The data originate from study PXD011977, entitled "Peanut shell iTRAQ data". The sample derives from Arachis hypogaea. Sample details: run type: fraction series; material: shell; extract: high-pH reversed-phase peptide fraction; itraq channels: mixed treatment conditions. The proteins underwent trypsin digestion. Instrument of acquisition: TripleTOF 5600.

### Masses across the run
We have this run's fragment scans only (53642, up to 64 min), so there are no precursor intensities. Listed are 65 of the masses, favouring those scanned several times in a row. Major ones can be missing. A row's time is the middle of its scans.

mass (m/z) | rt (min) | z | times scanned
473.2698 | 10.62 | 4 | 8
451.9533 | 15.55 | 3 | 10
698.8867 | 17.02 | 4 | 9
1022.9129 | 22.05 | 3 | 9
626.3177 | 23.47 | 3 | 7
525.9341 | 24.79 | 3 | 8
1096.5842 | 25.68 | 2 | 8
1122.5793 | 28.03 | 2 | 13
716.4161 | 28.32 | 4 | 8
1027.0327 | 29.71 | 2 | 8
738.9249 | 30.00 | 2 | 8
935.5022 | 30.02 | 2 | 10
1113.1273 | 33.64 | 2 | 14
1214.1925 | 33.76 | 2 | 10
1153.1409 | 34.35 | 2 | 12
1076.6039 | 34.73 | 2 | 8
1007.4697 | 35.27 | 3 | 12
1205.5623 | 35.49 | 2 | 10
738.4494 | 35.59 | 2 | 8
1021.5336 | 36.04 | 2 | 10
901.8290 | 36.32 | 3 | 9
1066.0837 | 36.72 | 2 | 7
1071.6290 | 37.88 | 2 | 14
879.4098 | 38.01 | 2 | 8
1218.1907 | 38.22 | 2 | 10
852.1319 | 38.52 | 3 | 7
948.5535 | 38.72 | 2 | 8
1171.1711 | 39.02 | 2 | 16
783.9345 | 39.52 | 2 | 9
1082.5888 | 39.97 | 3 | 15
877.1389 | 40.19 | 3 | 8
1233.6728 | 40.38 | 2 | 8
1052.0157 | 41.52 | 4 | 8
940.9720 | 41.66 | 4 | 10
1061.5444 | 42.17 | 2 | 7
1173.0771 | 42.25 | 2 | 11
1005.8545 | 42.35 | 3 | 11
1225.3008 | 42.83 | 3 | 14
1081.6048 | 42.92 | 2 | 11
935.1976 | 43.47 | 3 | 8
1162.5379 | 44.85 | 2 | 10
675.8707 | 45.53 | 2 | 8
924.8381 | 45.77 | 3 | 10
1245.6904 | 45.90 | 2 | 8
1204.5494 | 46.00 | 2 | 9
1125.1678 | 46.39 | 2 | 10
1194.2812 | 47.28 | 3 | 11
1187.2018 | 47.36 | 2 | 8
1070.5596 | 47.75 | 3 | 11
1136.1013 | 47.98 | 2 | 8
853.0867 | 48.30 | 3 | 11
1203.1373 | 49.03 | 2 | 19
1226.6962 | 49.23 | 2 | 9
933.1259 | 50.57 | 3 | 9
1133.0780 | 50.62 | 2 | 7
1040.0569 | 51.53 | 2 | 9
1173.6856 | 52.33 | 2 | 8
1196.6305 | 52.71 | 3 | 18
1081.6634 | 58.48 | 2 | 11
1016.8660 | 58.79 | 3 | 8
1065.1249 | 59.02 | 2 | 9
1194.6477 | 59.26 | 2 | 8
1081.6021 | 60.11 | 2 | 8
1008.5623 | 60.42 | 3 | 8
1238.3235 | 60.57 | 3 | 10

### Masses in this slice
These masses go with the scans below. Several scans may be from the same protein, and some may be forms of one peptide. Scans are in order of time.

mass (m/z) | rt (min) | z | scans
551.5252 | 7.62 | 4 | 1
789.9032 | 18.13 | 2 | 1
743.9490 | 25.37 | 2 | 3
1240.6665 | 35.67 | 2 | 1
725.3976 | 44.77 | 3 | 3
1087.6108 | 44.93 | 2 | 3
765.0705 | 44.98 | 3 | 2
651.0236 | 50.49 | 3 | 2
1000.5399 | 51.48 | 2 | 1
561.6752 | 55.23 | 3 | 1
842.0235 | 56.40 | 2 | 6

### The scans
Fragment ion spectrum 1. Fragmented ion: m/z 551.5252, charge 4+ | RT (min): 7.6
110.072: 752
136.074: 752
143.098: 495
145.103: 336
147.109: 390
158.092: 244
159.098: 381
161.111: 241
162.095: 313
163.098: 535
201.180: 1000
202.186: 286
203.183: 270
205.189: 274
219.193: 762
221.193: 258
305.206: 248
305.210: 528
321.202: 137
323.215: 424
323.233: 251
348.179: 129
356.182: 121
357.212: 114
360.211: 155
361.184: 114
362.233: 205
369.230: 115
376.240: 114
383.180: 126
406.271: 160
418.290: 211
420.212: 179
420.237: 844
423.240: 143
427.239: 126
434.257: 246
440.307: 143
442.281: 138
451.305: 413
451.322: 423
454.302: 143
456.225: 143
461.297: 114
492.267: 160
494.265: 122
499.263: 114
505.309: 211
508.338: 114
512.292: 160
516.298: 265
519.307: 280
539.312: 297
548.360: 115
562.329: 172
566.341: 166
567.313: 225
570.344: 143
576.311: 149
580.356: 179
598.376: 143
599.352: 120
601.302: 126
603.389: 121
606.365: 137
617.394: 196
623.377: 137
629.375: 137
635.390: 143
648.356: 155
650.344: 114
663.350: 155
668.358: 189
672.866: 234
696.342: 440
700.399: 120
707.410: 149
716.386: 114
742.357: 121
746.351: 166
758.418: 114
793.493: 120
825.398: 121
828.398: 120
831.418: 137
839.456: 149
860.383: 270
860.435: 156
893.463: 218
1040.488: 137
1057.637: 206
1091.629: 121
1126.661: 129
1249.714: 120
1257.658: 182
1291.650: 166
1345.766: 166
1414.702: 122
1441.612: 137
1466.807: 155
Ions assigned:
  110.072 immonium H
  136.074 immonium Y
  420.237 b1
  451.322 y1
  516.298 y6++
  539.312 a2
  567.313 b2
  668.358 a3
  672.866 y9++
  696.342 b3
  793.493 y4
Matches: {"[+304.2054]-DFEYSPETHEGRK[+304.2054]": 0.99}

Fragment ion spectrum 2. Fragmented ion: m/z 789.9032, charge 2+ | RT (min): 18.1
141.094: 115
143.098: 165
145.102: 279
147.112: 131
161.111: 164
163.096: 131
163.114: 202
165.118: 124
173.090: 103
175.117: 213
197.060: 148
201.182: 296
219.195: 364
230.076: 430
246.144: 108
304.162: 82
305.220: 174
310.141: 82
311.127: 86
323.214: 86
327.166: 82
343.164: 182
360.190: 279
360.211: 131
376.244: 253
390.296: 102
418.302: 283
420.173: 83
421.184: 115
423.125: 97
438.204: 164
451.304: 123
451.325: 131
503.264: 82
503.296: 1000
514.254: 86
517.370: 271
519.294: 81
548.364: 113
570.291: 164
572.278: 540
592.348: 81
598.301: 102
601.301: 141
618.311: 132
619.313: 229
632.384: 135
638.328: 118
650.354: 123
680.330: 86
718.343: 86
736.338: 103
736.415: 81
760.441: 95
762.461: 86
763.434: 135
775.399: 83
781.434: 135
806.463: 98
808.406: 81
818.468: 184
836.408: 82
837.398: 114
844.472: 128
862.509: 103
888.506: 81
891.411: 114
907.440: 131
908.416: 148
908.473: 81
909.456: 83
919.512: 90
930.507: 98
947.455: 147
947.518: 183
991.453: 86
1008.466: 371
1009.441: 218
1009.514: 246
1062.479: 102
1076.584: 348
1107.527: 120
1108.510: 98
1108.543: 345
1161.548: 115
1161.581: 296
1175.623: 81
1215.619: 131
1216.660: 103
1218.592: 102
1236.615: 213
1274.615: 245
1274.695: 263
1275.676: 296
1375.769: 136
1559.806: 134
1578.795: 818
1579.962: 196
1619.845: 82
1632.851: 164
Ions assigned: none made
Matches: no peptide assigned

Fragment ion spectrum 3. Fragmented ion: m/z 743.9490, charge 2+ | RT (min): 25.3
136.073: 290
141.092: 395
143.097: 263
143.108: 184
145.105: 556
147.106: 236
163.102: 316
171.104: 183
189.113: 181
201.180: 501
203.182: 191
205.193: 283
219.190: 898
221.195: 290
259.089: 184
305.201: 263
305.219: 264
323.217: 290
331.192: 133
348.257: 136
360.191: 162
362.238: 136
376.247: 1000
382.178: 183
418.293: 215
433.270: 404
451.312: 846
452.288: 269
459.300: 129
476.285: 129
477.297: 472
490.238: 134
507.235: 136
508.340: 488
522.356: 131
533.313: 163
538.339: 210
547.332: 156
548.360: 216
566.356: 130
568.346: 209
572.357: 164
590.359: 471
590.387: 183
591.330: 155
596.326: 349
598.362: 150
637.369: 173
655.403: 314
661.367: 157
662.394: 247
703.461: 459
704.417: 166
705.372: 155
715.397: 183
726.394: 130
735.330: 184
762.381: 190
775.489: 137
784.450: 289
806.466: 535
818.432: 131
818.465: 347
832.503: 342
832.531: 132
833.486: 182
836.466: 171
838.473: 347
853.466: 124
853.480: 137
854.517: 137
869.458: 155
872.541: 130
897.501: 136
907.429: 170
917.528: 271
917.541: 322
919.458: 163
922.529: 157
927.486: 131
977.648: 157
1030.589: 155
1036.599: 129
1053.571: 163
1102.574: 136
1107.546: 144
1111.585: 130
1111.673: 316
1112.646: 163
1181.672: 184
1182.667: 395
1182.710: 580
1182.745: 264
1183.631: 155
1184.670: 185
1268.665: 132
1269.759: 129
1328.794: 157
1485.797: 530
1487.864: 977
Ions assigned:
  348.257 a1
  376.247 b1
  451.312 y1
  477.297 b2
  508.340 y2
  547.332 y7-H2O++
  590.387 b3
  655.403 y3
  703.461 b4
  784.450 y4
  832.503 b5
  1036.599 b7
  1111.673 y7
Matches: {"[+304.2054]-ATLLEFGK[+304.2054]": 0.99}

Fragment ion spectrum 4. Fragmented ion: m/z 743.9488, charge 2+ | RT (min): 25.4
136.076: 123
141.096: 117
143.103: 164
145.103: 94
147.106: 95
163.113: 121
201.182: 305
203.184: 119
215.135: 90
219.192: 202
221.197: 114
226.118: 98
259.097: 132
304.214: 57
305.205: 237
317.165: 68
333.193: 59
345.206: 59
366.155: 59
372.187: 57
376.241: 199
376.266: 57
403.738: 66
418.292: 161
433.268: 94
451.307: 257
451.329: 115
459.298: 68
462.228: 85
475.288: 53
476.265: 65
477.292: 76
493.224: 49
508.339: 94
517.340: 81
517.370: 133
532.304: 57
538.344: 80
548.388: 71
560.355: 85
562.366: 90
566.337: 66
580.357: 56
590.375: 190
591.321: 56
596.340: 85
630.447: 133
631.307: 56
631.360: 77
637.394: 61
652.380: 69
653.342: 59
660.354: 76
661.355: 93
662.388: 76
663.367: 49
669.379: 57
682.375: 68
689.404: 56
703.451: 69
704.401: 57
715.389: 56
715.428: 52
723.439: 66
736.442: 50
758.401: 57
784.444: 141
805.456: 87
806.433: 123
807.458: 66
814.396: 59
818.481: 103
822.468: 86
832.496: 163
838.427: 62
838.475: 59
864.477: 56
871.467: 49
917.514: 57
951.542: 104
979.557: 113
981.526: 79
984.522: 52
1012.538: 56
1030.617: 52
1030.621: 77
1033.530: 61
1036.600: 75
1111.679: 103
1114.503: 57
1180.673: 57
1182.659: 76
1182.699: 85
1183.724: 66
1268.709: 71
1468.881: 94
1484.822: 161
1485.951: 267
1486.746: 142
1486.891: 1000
Same precursor as scan 3 and at about the same time. Shared peaks include scan 3's b3, b4, b5, b7, y1, y2, y4 and y7.
Ions assigned:
  376.241 b1
  451.307 y1
  477.292 b2
  508.339 y2
  590.375 b3
  637.394 y3-H2O
  703.451 b4
  784.444 y4
  832.496 b5
  979.557 b6
  1036.600 b7
  1111.679 y7
  1486.891 precursor
Matches: {"[+304.2054]-ATLLEFGK[+304.2054]": 0.90}

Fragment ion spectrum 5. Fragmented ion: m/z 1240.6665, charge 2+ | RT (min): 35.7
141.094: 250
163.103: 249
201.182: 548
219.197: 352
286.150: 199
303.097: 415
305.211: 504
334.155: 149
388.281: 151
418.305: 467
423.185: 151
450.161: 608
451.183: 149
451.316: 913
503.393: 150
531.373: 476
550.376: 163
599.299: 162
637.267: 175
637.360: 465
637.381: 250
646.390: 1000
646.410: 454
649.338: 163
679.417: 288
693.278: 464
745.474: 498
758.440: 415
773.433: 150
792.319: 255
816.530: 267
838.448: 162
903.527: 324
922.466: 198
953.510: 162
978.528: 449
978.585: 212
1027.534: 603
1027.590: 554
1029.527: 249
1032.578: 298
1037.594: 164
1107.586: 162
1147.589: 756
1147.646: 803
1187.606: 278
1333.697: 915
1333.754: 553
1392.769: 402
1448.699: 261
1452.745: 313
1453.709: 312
Ions assigned:
  305.211 tag ion
  451.316 y1
  503.393 a2
  531.373 b2
  637.381 y3
  646.410 b3
  745.474 b4
  903.527 b6
  1032.578 b7
  1107.586 y7
  1147.589 b8
  1333.697 y9
  1448.699 y10
Matches: {"[+304.2054]-LLDVASEDPEEPMIGEK[+304.2054]": 0.99}

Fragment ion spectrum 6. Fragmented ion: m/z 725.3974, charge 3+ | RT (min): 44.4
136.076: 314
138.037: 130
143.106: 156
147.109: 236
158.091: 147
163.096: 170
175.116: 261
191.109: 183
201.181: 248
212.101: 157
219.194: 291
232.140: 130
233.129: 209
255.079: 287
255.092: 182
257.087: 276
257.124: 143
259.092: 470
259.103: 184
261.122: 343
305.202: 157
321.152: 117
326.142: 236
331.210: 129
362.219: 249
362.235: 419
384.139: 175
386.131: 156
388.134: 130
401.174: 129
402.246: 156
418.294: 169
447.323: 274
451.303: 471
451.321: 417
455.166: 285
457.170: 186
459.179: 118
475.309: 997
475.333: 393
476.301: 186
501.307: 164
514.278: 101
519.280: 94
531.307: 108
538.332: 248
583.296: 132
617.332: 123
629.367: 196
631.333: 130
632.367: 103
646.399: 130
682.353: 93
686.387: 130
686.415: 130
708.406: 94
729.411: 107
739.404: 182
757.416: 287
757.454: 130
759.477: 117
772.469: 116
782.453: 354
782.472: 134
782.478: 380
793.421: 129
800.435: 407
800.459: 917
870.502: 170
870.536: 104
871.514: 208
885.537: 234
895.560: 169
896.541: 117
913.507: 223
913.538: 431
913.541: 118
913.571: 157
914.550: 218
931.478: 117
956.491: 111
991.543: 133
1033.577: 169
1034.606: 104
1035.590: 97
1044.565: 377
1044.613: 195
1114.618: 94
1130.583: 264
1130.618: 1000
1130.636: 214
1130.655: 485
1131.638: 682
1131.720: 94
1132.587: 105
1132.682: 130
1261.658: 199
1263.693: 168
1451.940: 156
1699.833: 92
Ions assigned:
  136.076 immonium Y
  158.091 y1-NH3
  175.116 y1
  232.140 y2
  331.210 y3
  362.235 b1
  402.246 y4
  447.323 a2
  475.309 b2
  501.307 y5
  629.367 y6
  631.333 y11++
  686.415 b4
  782.453 b5-H2O
  793.421 y14-NH3++
  800.459 b5
  870.502 y8
  913.541 b6
  1033.577 y9
  1044.565 b7
  1130.636 y10
  1261.658 y11
Matches: {"[+304.2054]-GIPNNLMPYIQQVAVGR": 0.99}

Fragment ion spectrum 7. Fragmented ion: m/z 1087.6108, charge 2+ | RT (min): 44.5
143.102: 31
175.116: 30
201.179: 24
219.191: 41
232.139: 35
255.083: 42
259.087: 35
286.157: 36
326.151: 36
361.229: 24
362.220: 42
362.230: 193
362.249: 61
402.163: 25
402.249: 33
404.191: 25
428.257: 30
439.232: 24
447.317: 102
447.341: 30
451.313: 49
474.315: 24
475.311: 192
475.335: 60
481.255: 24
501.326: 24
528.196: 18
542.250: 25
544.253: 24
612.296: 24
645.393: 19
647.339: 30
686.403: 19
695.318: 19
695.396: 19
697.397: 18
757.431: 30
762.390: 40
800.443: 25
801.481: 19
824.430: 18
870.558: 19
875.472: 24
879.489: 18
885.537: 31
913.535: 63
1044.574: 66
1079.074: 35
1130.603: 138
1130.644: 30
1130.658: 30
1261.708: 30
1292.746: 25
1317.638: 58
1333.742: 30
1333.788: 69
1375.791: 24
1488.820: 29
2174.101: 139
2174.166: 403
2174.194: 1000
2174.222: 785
The same neutral mass as scan 6, at another charge and at about the same time. Shared peaks include that scan's b4, b5, b6, b7, y1, y2, y4 and y10.
Ions assigned:
  175.116 y1
  232.139 y2
  362.230 b1
  402.249 y4
  447.317 a2
  475.311 b2
  686.403 b4
  757.431 y7
  800.443 b5
  885.537 a6
  913.535 b6
  1044.574 b7
  1079.074 precursor-NH3++
  1130.644 y10
  1488.820 y13
  2174.194 precursor
Matches: {"[+304.2054]-GIPNNLMPYIQQVAVGR": 0.99}

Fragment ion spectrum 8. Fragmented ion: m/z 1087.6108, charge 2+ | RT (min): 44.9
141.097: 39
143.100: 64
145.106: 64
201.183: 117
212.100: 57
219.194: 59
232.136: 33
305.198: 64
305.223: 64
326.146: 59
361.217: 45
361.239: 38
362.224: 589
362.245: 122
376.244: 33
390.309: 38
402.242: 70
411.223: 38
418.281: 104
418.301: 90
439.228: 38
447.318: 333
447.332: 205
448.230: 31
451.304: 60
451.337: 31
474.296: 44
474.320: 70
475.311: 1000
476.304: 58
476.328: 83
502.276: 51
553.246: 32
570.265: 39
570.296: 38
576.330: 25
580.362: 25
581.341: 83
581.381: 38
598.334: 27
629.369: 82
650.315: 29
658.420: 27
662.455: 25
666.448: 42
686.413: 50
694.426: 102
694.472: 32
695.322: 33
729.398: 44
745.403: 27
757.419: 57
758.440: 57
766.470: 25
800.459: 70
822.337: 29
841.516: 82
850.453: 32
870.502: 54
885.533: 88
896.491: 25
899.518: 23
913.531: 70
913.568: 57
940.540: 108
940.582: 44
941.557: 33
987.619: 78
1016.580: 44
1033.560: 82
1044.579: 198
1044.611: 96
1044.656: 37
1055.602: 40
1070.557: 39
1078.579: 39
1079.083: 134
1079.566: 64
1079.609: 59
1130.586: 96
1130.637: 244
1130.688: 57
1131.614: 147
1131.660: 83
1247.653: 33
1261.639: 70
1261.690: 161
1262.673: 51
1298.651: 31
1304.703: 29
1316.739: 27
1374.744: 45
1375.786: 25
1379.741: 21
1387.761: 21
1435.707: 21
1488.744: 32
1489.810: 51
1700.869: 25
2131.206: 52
Same precursor as scan 7 and at about the same time. Recurring here: that scan's b4, b5, b6, b7, y2, y4, y7 and y10.
Ions assigned:
  232.136 y2
  326.146 internal PNN
  362.224 b1
  402.242 y4
  439.228 internal IPNN
  447.318 a2
  475.311 b2
  570.265 internal PNNLM
  629.369 y6
  686.413 b4
  757.419 y7
  800.459 b5
  850.453 y15++
  870.502 y8
  885.533 a6
  896.491 b6-NH3
  913.531 b6
  1016.580 a7
  1033.560 y9
  1044.579 b7
  1078.579 precursor-H2O++
  1079.083 precursor-NH3++
  1130.637 y10
  1261.690 y11
  1304.703 b9
  1374.744 y12
Matches: {"[+304.2054]-GIPNNLMPYIQQVAVGR": 0.99}

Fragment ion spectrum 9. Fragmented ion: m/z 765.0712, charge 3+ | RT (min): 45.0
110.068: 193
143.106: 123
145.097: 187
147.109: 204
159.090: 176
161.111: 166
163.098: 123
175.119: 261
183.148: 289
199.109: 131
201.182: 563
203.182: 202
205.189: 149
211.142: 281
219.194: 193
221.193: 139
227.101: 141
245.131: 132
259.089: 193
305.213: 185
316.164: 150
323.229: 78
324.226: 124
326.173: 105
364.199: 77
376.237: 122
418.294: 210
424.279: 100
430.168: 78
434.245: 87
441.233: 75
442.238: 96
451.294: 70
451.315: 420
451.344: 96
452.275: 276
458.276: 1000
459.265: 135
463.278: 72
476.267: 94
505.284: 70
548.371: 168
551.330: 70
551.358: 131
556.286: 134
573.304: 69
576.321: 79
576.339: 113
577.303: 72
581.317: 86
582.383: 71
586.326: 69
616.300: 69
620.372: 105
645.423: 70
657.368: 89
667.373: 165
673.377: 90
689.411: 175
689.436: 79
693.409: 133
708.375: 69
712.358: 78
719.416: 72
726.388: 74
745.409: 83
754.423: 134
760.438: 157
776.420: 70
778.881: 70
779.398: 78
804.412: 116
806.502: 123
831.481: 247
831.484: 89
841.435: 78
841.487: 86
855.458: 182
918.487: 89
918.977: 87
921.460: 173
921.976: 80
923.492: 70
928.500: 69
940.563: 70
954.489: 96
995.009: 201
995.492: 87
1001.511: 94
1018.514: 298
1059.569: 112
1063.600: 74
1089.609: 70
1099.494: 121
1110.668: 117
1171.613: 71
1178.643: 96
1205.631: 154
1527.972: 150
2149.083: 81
Ions assigned:
  175.119 y1
  305.213 tag ion
  424.279 a1
  452.275 b1
  458.276 y4
  551.358 b2
  573.304 y5
  616.300 y10++
  620.372 b3-H2O
  778.881 y13++
  918.487 b13++
  921.460 y16++
  954.489 y8-NH3
Matches: {"[+304.2054]-FVSVPEVMEEIRDPVSR": 0.90}

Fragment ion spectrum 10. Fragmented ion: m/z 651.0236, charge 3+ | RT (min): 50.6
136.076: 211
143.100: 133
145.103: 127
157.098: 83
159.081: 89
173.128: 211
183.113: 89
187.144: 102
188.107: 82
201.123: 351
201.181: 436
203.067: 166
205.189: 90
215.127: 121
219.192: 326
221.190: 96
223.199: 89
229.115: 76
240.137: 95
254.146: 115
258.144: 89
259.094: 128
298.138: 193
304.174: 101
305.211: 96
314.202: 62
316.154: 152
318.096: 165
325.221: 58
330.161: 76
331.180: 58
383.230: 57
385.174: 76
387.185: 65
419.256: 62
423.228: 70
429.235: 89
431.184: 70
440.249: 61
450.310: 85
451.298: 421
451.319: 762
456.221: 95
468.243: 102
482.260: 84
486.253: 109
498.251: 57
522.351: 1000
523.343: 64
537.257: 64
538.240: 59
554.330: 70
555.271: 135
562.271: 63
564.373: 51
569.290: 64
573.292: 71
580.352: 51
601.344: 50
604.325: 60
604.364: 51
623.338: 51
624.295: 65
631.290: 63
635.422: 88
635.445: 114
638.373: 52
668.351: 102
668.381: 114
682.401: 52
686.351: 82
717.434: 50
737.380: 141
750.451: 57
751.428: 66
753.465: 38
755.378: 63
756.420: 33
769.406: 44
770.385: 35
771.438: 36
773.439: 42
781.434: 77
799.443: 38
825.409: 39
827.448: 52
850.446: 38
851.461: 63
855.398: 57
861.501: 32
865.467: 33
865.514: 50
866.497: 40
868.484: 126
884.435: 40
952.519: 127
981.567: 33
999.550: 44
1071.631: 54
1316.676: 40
Ions assigned:
  157.098 b2
  240.137 b3-H2O
  258.144 b3
  305.211 tag ion
  387.185 internal GTLD
  429.235 internal LDSL
  451.319 y1
  468.243 b5-H2O
  486.253 b5
  522.351 y2
  555.271 b6-H2O
  573.292 b6
  635.445 y3
  668.351 b7-H2O
  781.434 b8-H2O
  799.443 b8
  868.484 b9-H2O
  952.519 y6
  981.567 b10-H2O
  1316.676 b13
Matches: {"VGTLDSLLSLSDDLAK[+304.2054]": 0.99}

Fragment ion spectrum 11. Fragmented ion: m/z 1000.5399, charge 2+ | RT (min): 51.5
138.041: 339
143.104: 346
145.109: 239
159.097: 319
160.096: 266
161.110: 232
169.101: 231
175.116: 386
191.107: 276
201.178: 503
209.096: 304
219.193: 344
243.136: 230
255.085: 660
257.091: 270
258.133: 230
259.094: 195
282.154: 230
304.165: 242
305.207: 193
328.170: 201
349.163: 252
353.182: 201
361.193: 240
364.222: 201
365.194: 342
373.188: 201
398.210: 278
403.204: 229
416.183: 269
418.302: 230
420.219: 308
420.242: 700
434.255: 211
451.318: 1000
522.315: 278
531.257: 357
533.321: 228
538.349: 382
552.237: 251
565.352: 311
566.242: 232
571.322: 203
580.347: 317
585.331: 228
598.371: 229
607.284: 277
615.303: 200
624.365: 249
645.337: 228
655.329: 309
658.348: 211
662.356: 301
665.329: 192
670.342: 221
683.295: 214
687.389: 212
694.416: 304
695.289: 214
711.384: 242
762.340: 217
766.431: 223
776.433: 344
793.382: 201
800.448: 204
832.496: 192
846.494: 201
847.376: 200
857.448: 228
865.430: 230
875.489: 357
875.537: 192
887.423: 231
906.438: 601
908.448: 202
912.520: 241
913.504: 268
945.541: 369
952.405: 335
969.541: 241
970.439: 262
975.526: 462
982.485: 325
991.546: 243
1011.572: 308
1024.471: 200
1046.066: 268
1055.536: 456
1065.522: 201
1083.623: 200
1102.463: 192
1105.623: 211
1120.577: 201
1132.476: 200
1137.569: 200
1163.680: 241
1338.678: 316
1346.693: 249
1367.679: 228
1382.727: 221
Ions assigned:
  175.116 y1
  304.165 y2
  305.207 tag ion
  398.210 y7-NH3++
  420.242 b1
  533.321 b2
  585.331 y5
  662.356 b3
  945.541 b6
  991.546 precursor-H2O++
  1055.536 y9
Matches: {"[+304.2054]-DIEGLINELNPAIER": 0.90}

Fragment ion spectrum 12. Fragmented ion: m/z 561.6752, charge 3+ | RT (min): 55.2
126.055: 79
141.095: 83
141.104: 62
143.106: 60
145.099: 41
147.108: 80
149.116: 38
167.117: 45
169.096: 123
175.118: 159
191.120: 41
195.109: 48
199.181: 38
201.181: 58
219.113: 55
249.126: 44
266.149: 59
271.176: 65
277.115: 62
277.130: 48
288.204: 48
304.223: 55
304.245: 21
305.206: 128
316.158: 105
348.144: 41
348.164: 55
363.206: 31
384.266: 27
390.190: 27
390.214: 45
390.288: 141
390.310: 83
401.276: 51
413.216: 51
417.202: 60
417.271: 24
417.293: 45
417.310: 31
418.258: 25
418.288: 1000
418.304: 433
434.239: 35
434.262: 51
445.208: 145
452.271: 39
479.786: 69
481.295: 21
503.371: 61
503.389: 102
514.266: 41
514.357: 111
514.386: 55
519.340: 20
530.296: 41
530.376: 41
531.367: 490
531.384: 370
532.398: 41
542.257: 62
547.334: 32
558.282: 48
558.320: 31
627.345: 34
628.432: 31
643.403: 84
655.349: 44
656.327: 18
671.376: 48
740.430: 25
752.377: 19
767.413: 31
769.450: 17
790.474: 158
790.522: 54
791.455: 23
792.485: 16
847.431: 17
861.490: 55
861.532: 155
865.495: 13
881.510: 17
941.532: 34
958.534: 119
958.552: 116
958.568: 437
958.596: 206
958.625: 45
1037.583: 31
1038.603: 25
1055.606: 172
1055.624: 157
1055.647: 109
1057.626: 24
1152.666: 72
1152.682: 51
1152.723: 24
Ions assigned:
  175.118 y1
  266.149 internal PPA
  271.176 y2-NH3
  288.204 y2
  384.266 y3-NH3
  413.216 internal PPAF
  418.304 b1
  445.208 internal PAFE
  479.786 y8++
  503.389 a2
  531.384 b2
  542.257 internal PPAFE
  628.432 b3
  643.403 y5
  671.376 internal PAFEIL
  790.474 y6
  861.532 y7
  941.532 y8-NH3
  958.568 y8
  1038.603 y9-NH3
  1055.624 y9
  1152.682 y10
Matches: {"[+304.2054]-LIPPPAFEILLR": 0.99}

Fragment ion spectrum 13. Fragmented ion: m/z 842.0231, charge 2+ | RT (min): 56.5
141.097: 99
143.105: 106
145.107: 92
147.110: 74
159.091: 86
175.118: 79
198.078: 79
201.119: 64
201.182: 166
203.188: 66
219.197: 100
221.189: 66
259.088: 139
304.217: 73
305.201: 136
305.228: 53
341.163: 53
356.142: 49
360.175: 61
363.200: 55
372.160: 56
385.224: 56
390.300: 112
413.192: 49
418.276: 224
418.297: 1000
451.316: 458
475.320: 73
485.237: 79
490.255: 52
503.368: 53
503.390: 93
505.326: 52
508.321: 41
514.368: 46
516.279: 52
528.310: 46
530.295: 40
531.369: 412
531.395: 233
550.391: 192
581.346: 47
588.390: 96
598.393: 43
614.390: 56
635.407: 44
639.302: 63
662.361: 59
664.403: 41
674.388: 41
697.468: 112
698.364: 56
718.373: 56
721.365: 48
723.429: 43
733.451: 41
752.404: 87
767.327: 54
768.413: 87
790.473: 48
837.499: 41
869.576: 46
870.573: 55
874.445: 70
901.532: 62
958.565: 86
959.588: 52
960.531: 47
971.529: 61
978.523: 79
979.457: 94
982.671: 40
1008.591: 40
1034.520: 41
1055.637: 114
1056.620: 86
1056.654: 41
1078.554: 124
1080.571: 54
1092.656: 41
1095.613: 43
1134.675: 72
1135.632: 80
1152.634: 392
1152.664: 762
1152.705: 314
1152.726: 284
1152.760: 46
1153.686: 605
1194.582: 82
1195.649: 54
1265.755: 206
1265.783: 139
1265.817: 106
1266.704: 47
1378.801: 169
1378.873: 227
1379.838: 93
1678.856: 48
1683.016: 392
The same neutral mass as scan 12, at another charge. Recurring here: scan 12's b1, y1, y6, y8, y9 and y10.
Ions assigned:
  175.118 y1
  363.200 internal PPPA
  390.300 a1
  418.297 b1
  503.390 a2
  514.368 y4
  528.310 y9++
  531.369 b2
  790.473 y6
  958.565 y8
  1055.637 y9
  1134.675 y10-H2O
  1135.632 y10-NH3
  1152.664 y10
  1265.755 y11
Matches: {"[+304.2054]-LIPPPAFEILLR": 0.99}

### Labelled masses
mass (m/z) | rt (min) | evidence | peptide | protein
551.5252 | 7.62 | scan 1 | [+304.2054]-DFEYSPETHEGRK[+304.2054] | V-type proton ATPase subunit C (A0A444YS81)
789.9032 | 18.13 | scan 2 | unassigned | -
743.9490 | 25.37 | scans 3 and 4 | [+304.2054]-ATLLEFGK[+304.2054] | Uncharacterized protein (A0A445EPD7)
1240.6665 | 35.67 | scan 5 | [+304.2054]-LLDVASEDPEEPMIGEK[+304.2054] | Uncharacterized protein (A0A445EPD7)
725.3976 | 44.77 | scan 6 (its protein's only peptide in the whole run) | [+304.2054]-GIPNNLMPYIQQVAVGR | UDP-glucose 4-epimerase (A0A445DTQ4) (rests on one peptide)
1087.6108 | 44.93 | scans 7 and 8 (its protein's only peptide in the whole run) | [+304.2054]-GIPNNLMPYIQQVAVGR | UDP-glucose 4-epimerase (A0A445DTQ4) (rests on one peptide)
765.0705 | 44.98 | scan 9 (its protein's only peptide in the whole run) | [+304.2054]-FVSVPEVMEEIRDPVSR | RNA-binding protein NOB1 (A0A445AL13) (rests on one peptide)
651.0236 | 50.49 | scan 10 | VGTLDSLLSLSDDLAK[+304.2054] | V-type proton ATPase subunit C (A0A444YS81)
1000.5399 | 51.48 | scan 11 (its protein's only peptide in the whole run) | [+304.2054]-DIEGLINELNPAIER | Uncharacterized protein (A0A444XEC9) (rests on one peptide)
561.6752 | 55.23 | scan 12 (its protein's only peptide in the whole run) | [+304.2054]-LIPPPAFEILLR | Transmembrane protein (A0A445DLS6) (rests on one peptide)
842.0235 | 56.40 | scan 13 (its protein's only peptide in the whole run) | [+304.2054]-LIPPPAFEILLR | Transmembrane protein (A0A445DLS6) (rests on one peptide)

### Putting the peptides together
- Scans 1 and 10: 2 peptides of V-type proton ATPase subunit C (Ahy_B06g084560, A0A444YS81). These scans cover residues 46-61 and 258-270 of its 407 residues.
- Scans 3, 4 and 5: 2 peptides of Uncharacterized protein (Ahy_A01g001768, A0A445EPD7). These scans cover residues 964-980 and 1066-1073 of its 1136 residues.